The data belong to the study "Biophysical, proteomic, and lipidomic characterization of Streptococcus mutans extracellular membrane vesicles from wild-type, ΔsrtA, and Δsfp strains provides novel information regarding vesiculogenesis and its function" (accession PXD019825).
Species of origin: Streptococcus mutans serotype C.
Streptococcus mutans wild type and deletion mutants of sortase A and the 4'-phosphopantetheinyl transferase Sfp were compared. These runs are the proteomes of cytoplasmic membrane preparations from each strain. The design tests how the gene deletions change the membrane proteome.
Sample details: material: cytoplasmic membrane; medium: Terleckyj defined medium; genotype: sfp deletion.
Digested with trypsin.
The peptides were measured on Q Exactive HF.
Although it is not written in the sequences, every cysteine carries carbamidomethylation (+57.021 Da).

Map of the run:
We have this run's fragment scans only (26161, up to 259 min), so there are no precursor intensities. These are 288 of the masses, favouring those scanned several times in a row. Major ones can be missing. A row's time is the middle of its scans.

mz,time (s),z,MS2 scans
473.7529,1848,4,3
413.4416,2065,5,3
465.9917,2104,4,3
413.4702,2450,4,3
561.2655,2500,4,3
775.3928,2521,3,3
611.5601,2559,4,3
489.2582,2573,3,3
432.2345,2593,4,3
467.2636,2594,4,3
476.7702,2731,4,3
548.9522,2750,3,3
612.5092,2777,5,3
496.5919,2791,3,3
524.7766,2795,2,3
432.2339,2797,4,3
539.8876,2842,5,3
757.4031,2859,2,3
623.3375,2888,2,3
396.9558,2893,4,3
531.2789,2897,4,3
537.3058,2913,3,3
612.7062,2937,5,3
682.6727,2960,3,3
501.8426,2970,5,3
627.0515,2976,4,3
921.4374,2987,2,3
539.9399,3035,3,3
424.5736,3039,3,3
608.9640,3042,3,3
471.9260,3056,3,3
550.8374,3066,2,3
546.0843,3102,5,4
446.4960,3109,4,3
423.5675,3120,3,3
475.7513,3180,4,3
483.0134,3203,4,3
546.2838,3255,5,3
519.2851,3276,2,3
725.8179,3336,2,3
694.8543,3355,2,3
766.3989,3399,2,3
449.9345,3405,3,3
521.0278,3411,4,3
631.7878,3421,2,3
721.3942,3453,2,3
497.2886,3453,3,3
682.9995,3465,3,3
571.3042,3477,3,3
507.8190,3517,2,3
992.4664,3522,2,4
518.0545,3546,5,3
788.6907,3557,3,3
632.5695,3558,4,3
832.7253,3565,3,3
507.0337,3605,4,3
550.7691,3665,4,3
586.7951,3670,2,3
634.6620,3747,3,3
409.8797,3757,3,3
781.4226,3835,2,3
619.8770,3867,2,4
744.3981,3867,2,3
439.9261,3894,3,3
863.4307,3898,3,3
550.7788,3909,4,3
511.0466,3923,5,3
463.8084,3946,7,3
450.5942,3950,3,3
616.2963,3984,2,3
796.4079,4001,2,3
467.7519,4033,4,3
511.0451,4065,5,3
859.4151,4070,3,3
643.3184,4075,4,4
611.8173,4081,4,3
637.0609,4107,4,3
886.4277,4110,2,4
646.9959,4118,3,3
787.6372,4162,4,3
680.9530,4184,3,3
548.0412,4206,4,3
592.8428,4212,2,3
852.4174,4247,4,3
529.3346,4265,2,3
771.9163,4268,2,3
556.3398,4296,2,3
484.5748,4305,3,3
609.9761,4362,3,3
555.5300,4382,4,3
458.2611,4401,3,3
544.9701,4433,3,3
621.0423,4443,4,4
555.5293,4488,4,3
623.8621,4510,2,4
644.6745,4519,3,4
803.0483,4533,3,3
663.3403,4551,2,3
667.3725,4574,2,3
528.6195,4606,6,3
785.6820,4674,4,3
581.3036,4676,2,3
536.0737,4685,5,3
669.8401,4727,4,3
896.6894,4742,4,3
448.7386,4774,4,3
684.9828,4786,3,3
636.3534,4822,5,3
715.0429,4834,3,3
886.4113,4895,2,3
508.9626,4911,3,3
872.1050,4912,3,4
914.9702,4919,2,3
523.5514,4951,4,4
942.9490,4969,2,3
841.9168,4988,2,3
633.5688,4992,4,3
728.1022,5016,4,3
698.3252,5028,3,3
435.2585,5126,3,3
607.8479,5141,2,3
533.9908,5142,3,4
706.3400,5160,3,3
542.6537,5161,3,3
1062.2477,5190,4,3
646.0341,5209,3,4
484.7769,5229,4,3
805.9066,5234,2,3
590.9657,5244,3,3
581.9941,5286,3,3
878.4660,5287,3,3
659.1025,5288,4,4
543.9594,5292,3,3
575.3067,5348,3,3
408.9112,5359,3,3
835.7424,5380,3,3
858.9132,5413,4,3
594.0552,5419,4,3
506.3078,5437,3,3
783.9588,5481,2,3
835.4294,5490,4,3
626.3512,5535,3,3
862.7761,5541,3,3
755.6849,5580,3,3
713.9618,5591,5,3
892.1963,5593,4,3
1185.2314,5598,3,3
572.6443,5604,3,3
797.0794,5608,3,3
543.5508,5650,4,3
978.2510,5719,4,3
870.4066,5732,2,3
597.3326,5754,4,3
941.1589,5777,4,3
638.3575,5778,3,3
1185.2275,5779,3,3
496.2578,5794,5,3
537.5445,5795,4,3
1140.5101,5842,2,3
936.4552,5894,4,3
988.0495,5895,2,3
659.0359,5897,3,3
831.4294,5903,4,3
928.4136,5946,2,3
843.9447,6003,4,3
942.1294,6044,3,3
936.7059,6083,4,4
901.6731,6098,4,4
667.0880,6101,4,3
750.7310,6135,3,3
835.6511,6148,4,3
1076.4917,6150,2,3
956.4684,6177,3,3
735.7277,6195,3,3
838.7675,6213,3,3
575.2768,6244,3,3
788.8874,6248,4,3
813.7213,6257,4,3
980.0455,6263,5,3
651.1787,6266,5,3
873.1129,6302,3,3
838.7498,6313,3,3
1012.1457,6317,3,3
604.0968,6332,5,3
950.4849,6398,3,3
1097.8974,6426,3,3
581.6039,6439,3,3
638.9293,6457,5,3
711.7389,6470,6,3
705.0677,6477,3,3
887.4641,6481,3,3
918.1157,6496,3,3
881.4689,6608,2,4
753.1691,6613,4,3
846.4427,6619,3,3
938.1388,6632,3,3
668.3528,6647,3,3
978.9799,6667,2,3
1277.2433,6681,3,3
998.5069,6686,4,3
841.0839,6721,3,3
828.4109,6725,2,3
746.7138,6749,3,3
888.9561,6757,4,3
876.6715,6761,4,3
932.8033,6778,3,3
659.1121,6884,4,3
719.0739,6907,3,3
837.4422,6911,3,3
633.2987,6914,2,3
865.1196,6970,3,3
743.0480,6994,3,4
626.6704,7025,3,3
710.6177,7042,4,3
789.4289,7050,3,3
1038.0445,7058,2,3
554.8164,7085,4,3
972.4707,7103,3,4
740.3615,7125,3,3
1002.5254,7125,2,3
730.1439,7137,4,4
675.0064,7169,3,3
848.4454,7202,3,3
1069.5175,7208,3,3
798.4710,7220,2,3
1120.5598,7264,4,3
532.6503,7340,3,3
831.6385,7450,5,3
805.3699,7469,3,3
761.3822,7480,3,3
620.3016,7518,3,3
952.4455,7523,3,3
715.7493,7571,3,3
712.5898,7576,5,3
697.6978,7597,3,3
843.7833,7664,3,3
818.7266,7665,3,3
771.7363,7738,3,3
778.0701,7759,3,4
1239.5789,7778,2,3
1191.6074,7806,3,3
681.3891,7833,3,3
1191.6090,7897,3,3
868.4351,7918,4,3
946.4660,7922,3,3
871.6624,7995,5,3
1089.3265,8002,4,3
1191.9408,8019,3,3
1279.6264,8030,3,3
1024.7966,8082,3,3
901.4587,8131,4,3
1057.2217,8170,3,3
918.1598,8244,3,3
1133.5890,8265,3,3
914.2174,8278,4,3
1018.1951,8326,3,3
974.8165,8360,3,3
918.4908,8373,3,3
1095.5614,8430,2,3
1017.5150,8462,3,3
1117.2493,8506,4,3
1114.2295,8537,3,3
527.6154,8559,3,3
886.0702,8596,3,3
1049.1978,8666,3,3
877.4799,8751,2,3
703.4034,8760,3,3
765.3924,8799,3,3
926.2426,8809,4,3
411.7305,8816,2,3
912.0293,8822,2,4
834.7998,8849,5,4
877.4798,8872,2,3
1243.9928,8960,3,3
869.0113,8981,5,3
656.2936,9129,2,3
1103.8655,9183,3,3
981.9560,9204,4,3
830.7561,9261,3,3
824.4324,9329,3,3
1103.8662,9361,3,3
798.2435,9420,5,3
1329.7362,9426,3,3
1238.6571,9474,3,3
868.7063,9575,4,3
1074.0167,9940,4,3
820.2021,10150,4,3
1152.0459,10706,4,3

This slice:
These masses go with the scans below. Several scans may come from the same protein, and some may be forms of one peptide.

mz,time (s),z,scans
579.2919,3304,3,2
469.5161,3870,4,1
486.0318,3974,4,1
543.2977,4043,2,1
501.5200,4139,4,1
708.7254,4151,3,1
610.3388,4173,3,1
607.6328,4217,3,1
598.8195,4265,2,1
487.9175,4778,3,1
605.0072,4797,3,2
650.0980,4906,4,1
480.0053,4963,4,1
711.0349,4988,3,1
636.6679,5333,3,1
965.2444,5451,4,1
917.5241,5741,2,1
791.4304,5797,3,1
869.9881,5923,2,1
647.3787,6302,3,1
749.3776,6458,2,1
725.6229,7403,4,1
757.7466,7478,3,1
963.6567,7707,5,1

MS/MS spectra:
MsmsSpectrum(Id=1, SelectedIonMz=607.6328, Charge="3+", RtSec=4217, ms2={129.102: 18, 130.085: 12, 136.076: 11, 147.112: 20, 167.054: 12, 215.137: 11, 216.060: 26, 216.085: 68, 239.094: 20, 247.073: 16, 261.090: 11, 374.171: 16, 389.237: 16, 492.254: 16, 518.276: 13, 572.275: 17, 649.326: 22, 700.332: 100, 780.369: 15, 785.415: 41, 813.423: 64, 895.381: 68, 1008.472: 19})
Hits:
#1 ATRNEQLIDMMELEK [0.99]
From: Magnesium transporter CorA family protein (IGS65_009190, A0AAX1K2B5)
Fragment annotation: b(6) = 700.332, y(7) = 895.381, b(7) = 813.423, y(5) = 649.326, y(1) = 147.112, y(8) = 1008.472, y(1)-H2O = 129.102, b(5) = 572.275, internal-MEL = 374.171, y(3) = 389.237, internal-DM = 247.073, y(6) = 780.369, y(4) = 518.276, y(1)-NH3 = 130.085, internal-ME = 261.090

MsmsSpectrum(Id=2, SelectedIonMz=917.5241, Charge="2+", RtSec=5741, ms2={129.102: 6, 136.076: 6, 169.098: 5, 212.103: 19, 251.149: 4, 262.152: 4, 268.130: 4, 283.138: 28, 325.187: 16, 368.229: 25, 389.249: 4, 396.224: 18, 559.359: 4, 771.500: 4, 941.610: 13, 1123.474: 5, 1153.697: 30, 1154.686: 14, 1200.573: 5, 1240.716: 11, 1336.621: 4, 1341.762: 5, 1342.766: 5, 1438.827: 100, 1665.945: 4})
Hits:
#1 APNLPTSPDAVVIVATIR [0.99]
From: Formate--tetrahydrofolate ligase (fhs, Q59925)
Fragment annotation: y(14) = 1438.827, y(11) = 1153.697, b(3) = 283.138, a(4) = 368.229, internal-PN = 212.103, b(4) = 396.224, internal-PNL = 325.187, y(9) = 941.610, y(12) = 1240.716, b(2) = 169.098, y(13) iso1 = 1342.766, y(13) = 1341.762, y(7) = 771.500, y(16) = 1665.945, y(3) = 389.249, y(5) = 559.359

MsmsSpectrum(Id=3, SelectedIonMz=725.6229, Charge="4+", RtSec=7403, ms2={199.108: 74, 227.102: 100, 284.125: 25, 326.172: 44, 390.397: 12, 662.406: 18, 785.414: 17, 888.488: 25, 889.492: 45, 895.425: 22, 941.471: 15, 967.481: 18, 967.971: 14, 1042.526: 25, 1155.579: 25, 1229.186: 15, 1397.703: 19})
Hits:
#1 MGPEPEVLINMYKELIEQDSHLSVK [0.60]
From: ABC transporter permease/substrate-binding protein (IGS65_002775, A0AAX1K3S1), if the peptide is right
Fragment annotation: y(10) = 1155.579, y(9) = 1042.526, internal-GPE = 284.125, y(12) = 1397.703, y(16)²⁺ = 967.481, y(7) = 785.414

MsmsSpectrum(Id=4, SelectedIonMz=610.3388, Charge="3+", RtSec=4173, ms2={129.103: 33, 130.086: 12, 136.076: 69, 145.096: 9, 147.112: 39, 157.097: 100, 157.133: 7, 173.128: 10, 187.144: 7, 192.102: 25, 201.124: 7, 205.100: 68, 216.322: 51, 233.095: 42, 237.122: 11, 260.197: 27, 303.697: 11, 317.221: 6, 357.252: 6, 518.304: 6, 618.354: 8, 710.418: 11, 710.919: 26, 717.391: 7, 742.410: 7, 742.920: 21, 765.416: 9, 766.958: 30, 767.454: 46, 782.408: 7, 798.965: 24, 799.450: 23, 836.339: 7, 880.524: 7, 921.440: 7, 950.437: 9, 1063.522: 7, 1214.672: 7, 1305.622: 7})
Hits:
#1 TMIAIREPSLGPVM(ox)GIK [0.90]
From: Formate--tetrahydrofolate ligase (fhs, Q59925)
Fragment annotation: a(2) = 205.100, y(15)-CH4SO²⁺ iso1 = 767.454, b(2) = 233.095, y(1) = 147.112, y(1)-H2O = 129.103, y(15)-CH4SO²⁺ = 766.958, y(2) = 260.197, y(15)²⁺ = 798.965, y(1)-NH3 = 130.086, y(14)-CH4SO²⁺ = 710.418, y(14)²⁺ = 742.410, y(7) = 717.391, y(3) = 317.221

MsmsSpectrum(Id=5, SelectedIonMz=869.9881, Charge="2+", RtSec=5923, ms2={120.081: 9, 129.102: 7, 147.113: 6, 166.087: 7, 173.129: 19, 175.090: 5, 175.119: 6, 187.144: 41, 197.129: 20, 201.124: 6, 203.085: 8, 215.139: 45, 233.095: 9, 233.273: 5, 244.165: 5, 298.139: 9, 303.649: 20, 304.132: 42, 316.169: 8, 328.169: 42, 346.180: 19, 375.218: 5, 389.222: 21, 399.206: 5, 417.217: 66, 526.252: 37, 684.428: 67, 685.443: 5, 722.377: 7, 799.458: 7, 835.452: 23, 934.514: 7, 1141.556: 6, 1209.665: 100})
Hits:
#1 ITMAIPAEIDPVIVEK [0.99]
From: D-alanine--D-alanine ligase (ddl, P95803)
Fragment annotation: y(11) = 1209.665, y(6) = 684.428, b(4) = 417.217, b(2) = 215.139, b(3)-H2O = 328.169, internal-TMA = 304.132, a(2) = 187.144, internal-PAEID = 526.252, a(4) = 389.222, b(2)-H2O = 197.129, b(3) = 346.180, internal-PAE = 298.139, internal-TM = 233.095, internal-MA = 203.085, internal-MAI = 316.169, y(1)-H2O = 129.102, y(7) = 799.458, y(1) = 147.113, y(3) = 375.218, internal-MA-CO = 175.090, b(4)-H2O = 399.206

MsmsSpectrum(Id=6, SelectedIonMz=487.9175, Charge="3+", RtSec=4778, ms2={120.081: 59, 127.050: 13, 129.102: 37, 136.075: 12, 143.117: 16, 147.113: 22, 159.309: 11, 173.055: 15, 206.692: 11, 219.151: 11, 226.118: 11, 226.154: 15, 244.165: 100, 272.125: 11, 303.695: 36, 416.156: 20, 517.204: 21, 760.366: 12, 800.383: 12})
Hits:
#1 GDVFGILTHYDPK [0.90]
From: Cell shape-determining protein MreC (mreC, A0AAX1K1D3)
Fragment annotation: y(2) = 244.165, imm(F) = 120.081, y(1)-H2O = 129.102, y(1) = 147.113, internal-THYD = 517.204, internal-HYD = 416.156, b(2) = 173.055, y(2)-H2O = 226.154, imm(Y) = 136.075, y(6) = 760.366, b(3) = 272.125

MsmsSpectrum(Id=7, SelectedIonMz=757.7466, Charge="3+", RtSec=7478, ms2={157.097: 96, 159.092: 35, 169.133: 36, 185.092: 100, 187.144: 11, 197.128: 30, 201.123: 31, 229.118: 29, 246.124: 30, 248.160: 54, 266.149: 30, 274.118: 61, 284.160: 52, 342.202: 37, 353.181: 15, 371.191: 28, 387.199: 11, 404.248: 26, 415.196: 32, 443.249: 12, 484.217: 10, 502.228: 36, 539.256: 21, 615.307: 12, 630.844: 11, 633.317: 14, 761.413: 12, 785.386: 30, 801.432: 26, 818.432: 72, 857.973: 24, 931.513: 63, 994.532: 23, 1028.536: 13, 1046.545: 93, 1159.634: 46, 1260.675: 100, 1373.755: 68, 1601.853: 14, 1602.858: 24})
Hits:
#1 SPVSWLDILTIDLGKNDGVTK [0.99]
From: Cell shape-determining protein MreC (mreC, A0AAX1K1D3)
Fragment annotation: b(2) = 185.092, y(12) = 1260.675, a(2) = 157.097, y(10) = 1046.545, y(8) = 818.432, y(13) = 1373.755, y(9) = 931.513, internal-SW = 274.118, y(2) = 248.160, b(3) = 284.160, y(11) = 1159.634, internal-LDI = 342.202, internal-PV-CO = 169.133, internal-SWLD = 502.228, imm(W) = 159.092, internal-WLD = 415.196, internal-VT = 201.123, b(3)-H2O = 266.149, internal-PV = 197.128, internal-SW-CO = 246.124, b(7) = 785.386, internal-LD = 229.118, b(4) = 371.191, y(4) = 404.248, y(15)²⁺ = 801.432, y(15) iso1 = 1602.858, y(16)²⁺ = 857.973, y(18)²⁺ = 994.532, b(5)-H2O = 539.256, b(4)-H2O = 353.181, y(6) = 633.317, y(15) = 1601.853, y(10)-H2O = 1028.536, y(6)-H2O = 615.307, internal-DILT = 443.249, y(7) = 761.413, internal-SWL = 387.199, y(12)²⁺ = 630.844

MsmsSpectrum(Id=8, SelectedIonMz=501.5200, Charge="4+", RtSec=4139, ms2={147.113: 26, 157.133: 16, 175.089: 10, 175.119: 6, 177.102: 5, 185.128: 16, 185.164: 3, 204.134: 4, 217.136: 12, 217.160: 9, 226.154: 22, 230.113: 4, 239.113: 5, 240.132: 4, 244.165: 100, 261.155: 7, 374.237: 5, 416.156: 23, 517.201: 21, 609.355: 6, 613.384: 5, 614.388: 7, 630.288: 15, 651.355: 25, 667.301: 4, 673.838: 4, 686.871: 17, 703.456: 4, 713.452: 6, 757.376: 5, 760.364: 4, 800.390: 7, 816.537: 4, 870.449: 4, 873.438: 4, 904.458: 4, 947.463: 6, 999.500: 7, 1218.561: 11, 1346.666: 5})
Against scan 6, this peptide measures about 541.32 Da heavier. The peaks in common include scan 6's y(1), y(2) and y(6).
Hits:
#1 IATQKGDVFGILTHYDPK [0.90]
From: Cell shape-determining protein MreC (mreC, A0AAX1K1D3)
Fragment annotation: y(2) = 244.165, y(1) = 147.113, internal-HYD = 416.156, y(2)-H2O = 226.154, internal-THYD = 517.201, b(2) = 185.128, a(2) = 157.133, y(6) = 760.364, y(7) = 873.438

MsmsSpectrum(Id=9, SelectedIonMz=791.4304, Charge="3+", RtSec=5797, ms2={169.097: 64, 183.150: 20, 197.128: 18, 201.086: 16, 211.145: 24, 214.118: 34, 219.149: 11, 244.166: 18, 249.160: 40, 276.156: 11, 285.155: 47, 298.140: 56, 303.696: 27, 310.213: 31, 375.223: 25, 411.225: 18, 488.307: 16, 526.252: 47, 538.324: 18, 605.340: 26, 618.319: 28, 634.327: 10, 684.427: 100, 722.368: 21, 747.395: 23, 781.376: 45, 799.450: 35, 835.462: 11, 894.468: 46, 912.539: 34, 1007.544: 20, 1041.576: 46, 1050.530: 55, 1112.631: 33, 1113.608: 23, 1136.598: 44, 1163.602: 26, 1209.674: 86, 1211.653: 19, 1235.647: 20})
Relative to scan 5, this peptide measures about 633.31 Da heavier. The peaks in common include that scan's y(3), y(6), y(7) and y(11). Moved by the same mass: that scan's b(4) to 1050.530 (b(9) here).
Hits:
#1 YIDNKITMAIPAEIDPVIVEK [0.99]
From: D-alanine--D-alanine ligase (ddl, P95803)
Fragment annotation: y(6) = 684.427, y(11) = 1209.674, internal-PA = 169.097, internal-PAE = 298.140, b(9) = 1050.530, internal-PAEID = 526.252, y(9) = 1041.576, a(2) = 249.160, y(7) = 799.450, y(8) = 912.539, y(10) = 1112.631, internal-PVI = 310.213, b(10) = 1163.602, y(11)²⁺ = 605.340, y(3) = 375.223, internal-IP = 211.145, b(20)²⁺ = 1113.608, b(6) = 747.395, b(13)-NH3²⁺ = 722.368, internal-IP-CO = 183.150, internal-PV = 197.128, internal-PVIVE = 538.324, internal-IPAE = 411.225, internal-AE = 201.086, y(4) = 488.307, y(2) = 276.156, b(5) = 634.327

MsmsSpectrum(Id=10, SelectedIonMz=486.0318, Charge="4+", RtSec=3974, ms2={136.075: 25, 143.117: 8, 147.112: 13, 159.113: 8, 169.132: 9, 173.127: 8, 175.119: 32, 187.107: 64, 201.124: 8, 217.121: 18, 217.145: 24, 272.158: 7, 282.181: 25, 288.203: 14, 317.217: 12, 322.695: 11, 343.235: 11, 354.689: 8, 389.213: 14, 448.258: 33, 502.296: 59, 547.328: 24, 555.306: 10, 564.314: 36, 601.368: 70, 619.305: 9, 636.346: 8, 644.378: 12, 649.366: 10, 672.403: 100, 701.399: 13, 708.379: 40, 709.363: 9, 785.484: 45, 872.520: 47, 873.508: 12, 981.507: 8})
Hits:
#1 KTMIAIREPSLGPVMGIK [0.90]
From: Formate--tetrahydrofolate ligase (fhs, Q59925)
Fragment annotation: b(10)²⁺ = 564.314, y(4) = 448.258, y(5) = 547.328, y(1) = 147.112, y(7) = 701.399, y(3) = 317.217, y(6) = 644.378, y(6)²⁺ = 322.695, b(10)-H2O²⁺ = 555.306, b(12)²⁺ = 649.366, y(3)²⁺ = 159.113
Probably mixed in: VSLAVLVDR [z=2] - y(1) = 175.119, b(2) = 187.107, y(3) = 389.213, y(4) = 502.296, y(5) = 601.368, y(6) = 672.403, y(7) = 785.484, y(8) = 872.520

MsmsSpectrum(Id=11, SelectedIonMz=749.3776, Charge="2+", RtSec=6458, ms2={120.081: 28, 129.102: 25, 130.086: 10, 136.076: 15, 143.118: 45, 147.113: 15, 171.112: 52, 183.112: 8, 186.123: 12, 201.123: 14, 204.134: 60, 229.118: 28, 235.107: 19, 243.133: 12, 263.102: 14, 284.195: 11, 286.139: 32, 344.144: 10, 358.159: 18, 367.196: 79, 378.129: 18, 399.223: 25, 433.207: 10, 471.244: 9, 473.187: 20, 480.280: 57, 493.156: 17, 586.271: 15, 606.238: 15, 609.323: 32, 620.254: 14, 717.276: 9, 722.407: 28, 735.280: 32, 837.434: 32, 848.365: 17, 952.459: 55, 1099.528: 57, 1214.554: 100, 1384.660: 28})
Hits:
#1 LGIDFDDLELYGK [0.99]
From: a variant or close relative of Formate--tetrahydrofolate ligase (fhs, Q59925)
Fragment annotation: y(10) = 1214.554, y(3) = 367.196, y(2) = 204.134, y(9) = 1099.528, y(4) = 480.280, y(8) = 952.459, b(2) = 171.112, a(2) = 143.118, y(7) = 837.434, internal-GID = 286.139, y(5) = 609.323, internal-ID = 229.118, y(12) = 1384.660, imm(F) = 120.081, y(6) = 722.407, b(4) = 399.223, y(1)-H2O = 129.102, internal-DDLE = 473.187, internal-DF-CO = 235.107, internal-DFD = 378.129, internal-DLE = 358.159, internal-DFDD = 493.156, y(1) = 147.113, imm(Y) = 136.076, internal-DF = 263.102, internal-ID-CO = 201.123, y(2)-H2O = 186.123, internal-LE = 243.133, b(3) = 284.195, internal-GIDF = 433.207, y(1)-NH3 = 130.086, internal-DDL = 344.144, internal-DLEL = 471.244

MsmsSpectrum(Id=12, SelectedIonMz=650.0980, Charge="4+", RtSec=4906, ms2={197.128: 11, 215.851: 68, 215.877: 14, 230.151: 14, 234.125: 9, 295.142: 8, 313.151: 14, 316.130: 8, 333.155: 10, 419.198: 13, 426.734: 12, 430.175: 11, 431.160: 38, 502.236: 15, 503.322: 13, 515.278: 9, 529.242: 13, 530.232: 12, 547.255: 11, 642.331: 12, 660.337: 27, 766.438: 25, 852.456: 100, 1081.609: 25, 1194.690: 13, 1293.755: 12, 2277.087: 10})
Hits:
#1 QGFDVLPSQANFVLTKPHDLATAK [0.90]
From: Histidinol-phosphate aminotransferase (hisC, Q8DTQ4)
Fragment annotation: y(8) = 852.456, b(4)-NH3 = 431.160, b(6) = 660.337, y(10) = 1081.609, internal-PSQ = 313.151, internal-TK = 230.151, y(5) = 503.322, y(11) = 1194.690, b(5)-H2O = 529.242, b(5)-NH3 = 530.232, b(6)-H2O = 642.331, y(12) = 1293.755, y(8)²⁺ = 426.734, b(4)-H2O = 430.175, b(5) = 547.255, b(3) = 333.155, internal-PSQ-H2O = 295.142, b(3)-NH3 = 316.130

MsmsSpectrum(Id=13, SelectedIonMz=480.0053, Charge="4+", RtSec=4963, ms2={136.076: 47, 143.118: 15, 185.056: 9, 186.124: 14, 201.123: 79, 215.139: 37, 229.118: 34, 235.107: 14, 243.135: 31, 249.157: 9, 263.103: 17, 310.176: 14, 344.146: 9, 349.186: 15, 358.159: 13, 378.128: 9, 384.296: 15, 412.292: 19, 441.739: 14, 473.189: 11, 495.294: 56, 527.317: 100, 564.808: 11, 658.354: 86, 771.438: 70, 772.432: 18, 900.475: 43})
Hits:
#1 KLGIDFDDLELYGKYK [0.99]
From: a variant or close relative of Formate--tetrahydrofolate ligase (fhs, Q59925)
Fragment annotation: b(5) = 527.317, y(5) = 658.354, internal-ID-CO = 201.123, y(6) = 771.438, y(4) = 495.294, imm(Y) = 136.076, y(7) = 900.475, internal-LE-CO = 215.139, internal-ID = 229.118, internal-LE = 243.135, b(4) = 412.292, internal-DF = 263.103, a(4) = 384.296, internal-YGK = 349.186, y(7)-H2O²⁺ = 441.739, internal-DF-CO = 235.107, y(2) = 310.176, internal-GK = 186.124, internal-DLE = 358.159, internal-DDLE = 473.189, internal-DDL = 344.146, internal-DFD = 378.128

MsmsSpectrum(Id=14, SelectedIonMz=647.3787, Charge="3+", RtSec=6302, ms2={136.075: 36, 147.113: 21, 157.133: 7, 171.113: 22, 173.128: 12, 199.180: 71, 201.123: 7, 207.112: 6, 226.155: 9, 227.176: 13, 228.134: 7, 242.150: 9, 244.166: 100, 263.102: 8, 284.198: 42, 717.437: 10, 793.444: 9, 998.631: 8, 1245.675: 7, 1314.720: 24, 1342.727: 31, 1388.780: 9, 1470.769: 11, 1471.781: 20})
Hits:
#1 LLGAPTGFDITIRELVPK [0.90]
From: Formate--tetrahydrofolate ligase (fhs, Q59925)
Fragment annotation: y(2) = 244.166, a(2) = 199.180, b(3) = 284.198, internal-LG = 171.113, y(1) = 147.113, b(2) = 227.176, y(2)-H2O = 226.155, internal-LGA = 242.150, y(14)²⁺ = 793.444, internal-FD = 263.102

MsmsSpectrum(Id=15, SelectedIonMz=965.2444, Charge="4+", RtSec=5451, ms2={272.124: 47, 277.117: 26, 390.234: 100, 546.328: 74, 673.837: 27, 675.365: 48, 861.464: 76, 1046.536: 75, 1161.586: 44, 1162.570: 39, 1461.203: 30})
Hits:
#1 TSTFEITQLTSSLDVKKGDSVTTSGLDGQSVEGVSVGK [0.60]
From: Cell shape-determining protein MreC (mreC, A0AAX1K1D3), if the peptide is right
Fragment annotation: y(4) = 390.234, y(9) = 861.464, y(11) = 1046.536, y(6) = 546.328, y(7) = 675.365, b(3)-H2O = 272.124, y(12) = 1161.586, internal-FE = 277.117

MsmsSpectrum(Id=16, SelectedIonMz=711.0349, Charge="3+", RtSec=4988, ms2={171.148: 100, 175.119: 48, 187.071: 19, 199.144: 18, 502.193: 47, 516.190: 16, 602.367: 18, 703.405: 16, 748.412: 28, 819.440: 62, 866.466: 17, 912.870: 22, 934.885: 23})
Hits:
#1 DALNQENVEAVKAGFANLAR with an M+1 precursor [0.50]
From: Formate--tetrahydrofolate ligase (fhs, Q59925), if the peptide is right
Fragment annotation: y(8) = 819.440, y(1) = 175.119, y(7) = 748.412, b(2) = 187.071

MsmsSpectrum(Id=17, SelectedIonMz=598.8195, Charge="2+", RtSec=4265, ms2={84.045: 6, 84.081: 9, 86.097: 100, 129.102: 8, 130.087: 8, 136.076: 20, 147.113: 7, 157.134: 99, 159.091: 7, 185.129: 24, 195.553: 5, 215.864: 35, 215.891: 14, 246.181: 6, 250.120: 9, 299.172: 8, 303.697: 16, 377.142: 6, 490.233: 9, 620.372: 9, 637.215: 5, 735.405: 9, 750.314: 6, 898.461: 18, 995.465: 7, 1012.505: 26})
Hits:
#1 AINYDNFLVK [0.99]
From: D-alanine--D-alanine ligase (ddl, P95803)
Fragment annotation: imm(L/I) = 86.097, a(2) = 157.134, y(8) = 1012.505, b(2) = 185.129, imm(Y) = 136.076, y(7) = 898.461, imm(K-NH3) = 84.081, y(5) = 620.372, y(6) = 735.405, internal-DNFL = 490.233, b(3) = 299.172, y(1)-NH3 = 130.087, y(1)-H2O = 129.102, y(1) = 147.113, y(2) = 246.181

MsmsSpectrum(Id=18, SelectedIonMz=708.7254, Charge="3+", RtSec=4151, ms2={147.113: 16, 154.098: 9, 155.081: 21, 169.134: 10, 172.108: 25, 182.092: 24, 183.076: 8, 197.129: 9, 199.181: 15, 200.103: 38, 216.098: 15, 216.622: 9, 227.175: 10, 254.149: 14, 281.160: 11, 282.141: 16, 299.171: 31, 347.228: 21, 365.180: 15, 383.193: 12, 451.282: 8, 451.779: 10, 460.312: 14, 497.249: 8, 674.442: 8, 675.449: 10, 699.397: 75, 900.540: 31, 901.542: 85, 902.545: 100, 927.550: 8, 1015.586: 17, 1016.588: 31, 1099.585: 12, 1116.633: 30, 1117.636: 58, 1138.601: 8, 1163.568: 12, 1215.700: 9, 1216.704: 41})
Hits:
#1 LIYPVFVKPANM(ox)GSSVGISK with an M+1 precursor [0.30]
From: D-alanine--D-alanine ligase (ddl, P95803), if the peptide is right
Fragment annotation: y(3) = 347.228, y(1) = 147.113, a(2) = 199.181, y(12) = 1163.568, b(2) = 227.175

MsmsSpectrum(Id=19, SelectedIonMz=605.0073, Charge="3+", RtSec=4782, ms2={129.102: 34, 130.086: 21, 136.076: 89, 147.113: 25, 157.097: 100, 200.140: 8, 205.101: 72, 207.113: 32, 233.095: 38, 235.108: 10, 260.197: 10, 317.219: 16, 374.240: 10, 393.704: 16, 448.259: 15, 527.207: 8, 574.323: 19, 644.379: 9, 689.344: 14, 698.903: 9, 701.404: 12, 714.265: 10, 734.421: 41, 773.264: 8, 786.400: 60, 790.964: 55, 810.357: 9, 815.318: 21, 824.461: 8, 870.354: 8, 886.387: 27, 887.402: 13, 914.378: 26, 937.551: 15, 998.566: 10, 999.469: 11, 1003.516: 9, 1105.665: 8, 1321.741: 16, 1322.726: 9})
Against scan 4, the neutral mass is about 15.99 Da lighter. The peaks in common include scan 4's b(2), y(1), y(2) and y(3). Shifted by that mass, divided by the ion's charge: scan 4's y(7) to 701.404, y(14)²⁺ to 734.421, y(15)²⁺ to 790.964.
Hits:
#1 TMIAIREPSLGPVMGIK [0.99]
From: Formate--tetrahydrofolate ligase (fhs, Q59925)
Fragment annotation: a(2) = 205.101, y(15)²⁺ = 790.964, y(14)²⁺ = 734.421, b(2) = 233.095, y(1)-H2O = 129.102, y(1) = 147.113, y(1)-NH3 = 130.086, y(3) = 317.219, y(4) = 448.259, y(7) = 701.404, y(10) = 998.566, y(2) = 260.197, y(6) = 644.379, y(13)²⁺ = 698.903

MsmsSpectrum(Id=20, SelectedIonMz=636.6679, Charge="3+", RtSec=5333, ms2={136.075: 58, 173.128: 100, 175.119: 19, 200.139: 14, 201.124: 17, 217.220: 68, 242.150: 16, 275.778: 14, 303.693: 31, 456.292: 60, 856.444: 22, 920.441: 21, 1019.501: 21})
Hits:
#1 SLYGLNLQVSTM(ox)EPALR [0.90]
From: ABC transporter permease/substrate-binding protein (IGS65_002775, A0AAX1K3S1)
Fragment annotation: a(2) = 173.128, y(4) = 456.292, imm(Y) = 136.075, y(8) = 920.441, y(9) = 1019.501, y(1) = 175.119, b(2) = 201.124, internal-LQ = 242.150

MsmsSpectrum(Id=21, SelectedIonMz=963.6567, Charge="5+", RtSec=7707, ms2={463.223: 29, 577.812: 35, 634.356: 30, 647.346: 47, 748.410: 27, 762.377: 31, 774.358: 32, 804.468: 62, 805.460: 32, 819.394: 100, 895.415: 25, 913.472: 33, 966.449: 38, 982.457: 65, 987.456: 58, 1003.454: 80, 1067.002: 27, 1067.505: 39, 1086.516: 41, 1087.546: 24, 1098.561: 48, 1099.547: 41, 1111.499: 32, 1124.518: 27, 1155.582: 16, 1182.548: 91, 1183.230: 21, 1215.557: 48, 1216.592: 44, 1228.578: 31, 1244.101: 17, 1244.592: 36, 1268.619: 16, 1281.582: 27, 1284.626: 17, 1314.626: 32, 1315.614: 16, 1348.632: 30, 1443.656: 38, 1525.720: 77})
Hits: not identified

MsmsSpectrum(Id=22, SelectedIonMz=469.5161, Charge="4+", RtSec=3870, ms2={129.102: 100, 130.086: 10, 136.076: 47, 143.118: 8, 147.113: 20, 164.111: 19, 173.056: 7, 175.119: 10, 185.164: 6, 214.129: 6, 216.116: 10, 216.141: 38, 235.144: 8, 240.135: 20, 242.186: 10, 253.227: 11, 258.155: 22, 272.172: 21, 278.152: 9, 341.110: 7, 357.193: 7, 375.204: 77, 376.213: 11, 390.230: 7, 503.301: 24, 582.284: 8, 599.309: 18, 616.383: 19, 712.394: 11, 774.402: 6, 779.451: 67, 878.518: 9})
Hits:
#1 DGILKQDNLVYLKPMK [0.99]
From: ABC transporter permease/substrate-binding protein (IGS65_002775, A0AAX1K3S1)
Fragment annotation: y(1)-H2O = 129.102, y(3) = 375.204, y(6) = 779.451, imm(Y) = 136.076, y(4) = 503.301, y(1) = 147.113, y(5) = 616.383, internal-LK = 242.186, y(1)-NH3 = 130.086, y(7) = 878.518, y(2) = 278.152, b(2) = 173.056, y(3)-H2O = 357.193, y(6)²⁺ = 390.230

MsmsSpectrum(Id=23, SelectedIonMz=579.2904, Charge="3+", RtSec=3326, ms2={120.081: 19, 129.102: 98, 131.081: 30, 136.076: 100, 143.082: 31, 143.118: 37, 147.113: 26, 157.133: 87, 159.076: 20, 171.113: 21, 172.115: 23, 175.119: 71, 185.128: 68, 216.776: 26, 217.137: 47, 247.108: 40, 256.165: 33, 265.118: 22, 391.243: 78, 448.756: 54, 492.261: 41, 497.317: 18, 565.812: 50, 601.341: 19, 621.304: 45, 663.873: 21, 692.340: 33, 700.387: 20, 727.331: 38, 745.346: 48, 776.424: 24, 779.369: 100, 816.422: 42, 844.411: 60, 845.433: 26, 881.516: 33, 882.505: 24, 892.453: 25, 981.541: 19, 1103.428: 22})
Hits:
#1 SAERDVSVLSAESVMR [0.99]
From: D-alanine--D-alanine ligase (ddl, P95803)
Fragment annotation: y(7) = 779.369, y(1) = 175.119, b(8) = 844.411, b(7) = 745.346, y(5) = 621.304, a(8) = 816.422, y(4) = 492.261, b(7)-H2O = 727.331, y(6) = 692.340, a(2) = 131.081, y(8) = 892.453, b(2) = 159.076

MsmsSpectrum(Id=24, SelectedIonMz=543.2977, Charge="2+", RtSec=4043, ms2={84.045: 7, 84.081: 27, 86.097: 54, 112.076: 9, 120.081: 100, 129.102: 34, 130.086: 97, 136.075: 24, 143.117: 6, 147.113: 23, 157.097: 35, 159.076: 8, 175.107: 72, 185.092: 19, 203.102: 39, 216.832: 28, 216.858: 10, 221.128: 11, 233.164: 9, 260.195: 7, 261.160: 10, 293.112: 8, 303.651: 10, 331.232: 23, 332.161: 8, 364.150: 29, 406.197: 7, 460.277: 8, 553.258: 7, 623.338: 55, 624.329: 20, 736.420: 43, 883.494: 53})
Hits:
#1 TTFLYEALK [0.99]
From: ABC transporter permease/substrate-binding protein (IGS65_002775, A0AAX1K3S1)
Fragment annotation: imm(F) = 120.081, y(1)-NH3 = 130.086, a(2) = 175.107, y(5) = 623.338, imm(L/I) = 86.097, y(7) = 883.494, y(6) = 736.420, b(2) = 203.102, y(1)-H2O = 129.102, internal-YEA = 364.150, imm(K-NH3) = 84.081, imm(Y) = 136.075, y(3) = 331.232, y(1) = 147.113, b(2)-H2O = 185.092, internal-FL = 261.160, internal-FL-CO = 233.164, internal-YE = 293.112, y(4) = 460.277, b(3)-H2O = 332.161, internal-LYE = 406.197, y(2) = 260.195, imm(E-H2O) = 84.045

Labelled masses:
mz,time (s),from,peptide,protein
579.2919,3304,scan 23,SAERDVSVLSAESVMR,ddl
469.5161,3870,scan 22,DGILKQDNLVYLKPMK,ABC transporter permease/substrate-binding protein (A0AAX1K3S1)
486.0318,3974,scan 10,KTMIAIREPSLGPVMGIK,fhs
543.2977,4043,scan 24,TTFLYEALK,ABC transporter permease/substrate-binding protein (A0AAX1K3S1)
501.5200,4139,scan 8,IATQKGDVFGILTHYDPK,mreC
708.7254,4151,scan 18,LIYPVFVKPANM(ox)GSSVGISK with an M+1 precursor (only a guess),"ddl, if the peptide is right"
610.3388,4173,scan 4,TMIAIREPSLGPVM(ox)GIK,fhs
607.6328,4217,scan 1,ATRNEQLIDMMELEK,Magnesium transporter CorA family protein (A0AAX1K2B5)
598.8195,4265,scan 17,AINYDNFLVK,ddl
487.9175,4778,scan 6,GDVFGILTHYDPK,mreC
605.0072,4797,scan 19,TMIAIREPSLGPVMGIK,fhs
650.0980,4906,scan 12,QGFDVLPSQANFVLTKPHDLATAK,hisC
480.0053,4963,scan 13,KLGIDFDDLELYGKYK,a variant or close relative of fhs
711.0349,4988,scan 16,DALNQENVEAVKAGFANLAR with an M+1 precursor (uncertain),"fhs, if the peptide is right"
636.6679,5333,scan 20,SLYGLNLQVSTM(ox)EPALR,ABC transporter permease/substrate-binding protein (A0AAX1K3S1)
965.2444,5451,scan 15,TSTFEITQLTSSLDVKKGDSVTTSGLDGQSVEGVSVGK (uncertain),"mreC, if the peptide is right"
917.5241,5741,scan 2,APNLPTSPDAVVIVATIR,fhs
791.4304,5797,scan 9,YIDNKITMAIPAEIDPVIVEK,ddl
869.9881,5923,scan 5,ITMAIPAEIDPVIVEK,ddl
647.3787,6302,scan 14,LLGAPTGFDITIRELVPK,fhs
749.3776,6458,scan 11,LGIDFDDLELYGK,a variant or close relative of fhs
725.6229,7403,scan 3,MGPEPEVLINMYKELIEQDSHLSVK (uncertain),"ABC transporter permease/substrate-binding protein (A0AAX1K3S1), if the peptide is right"
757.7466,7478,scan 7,SPVSWLDILTIDLGKNDGVTK,mreC
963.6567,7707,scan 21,unlabelled,-

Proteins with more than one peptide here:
- Scans 2, 4, 10, 11, 13, 14 and 19: 6 peptides of Formate--tetrahydrofolate ligase (fhs, Q59925) or of its close relatives. Scan 16 may belong here too.
- Scans 5, 9, 17 and 23: 4 peptides of D-alanine--D-alanine ligase (ddl, P95803). These scans cover residues 14-39 and 248-268 of its 349 residues. Scan 18 may belong here too.
- Scans 6, 7 and 8: 3 peptides of Cell shape-determining protein MreC (mreC, A0AAX1K1D3). These scans cover residues 123-143 and 183-200 of its 272 residues. Scan 15 may belong here too.
- Scans 20, 22 and 24: 3 peptides of ABC transporter permease/substrate-binding protein (IGS65_002775, A0AAX1K3S1). These scans cover residues 276-284, 322-337 and 389-405 of its 506 residues. Scan 3 may belong here too.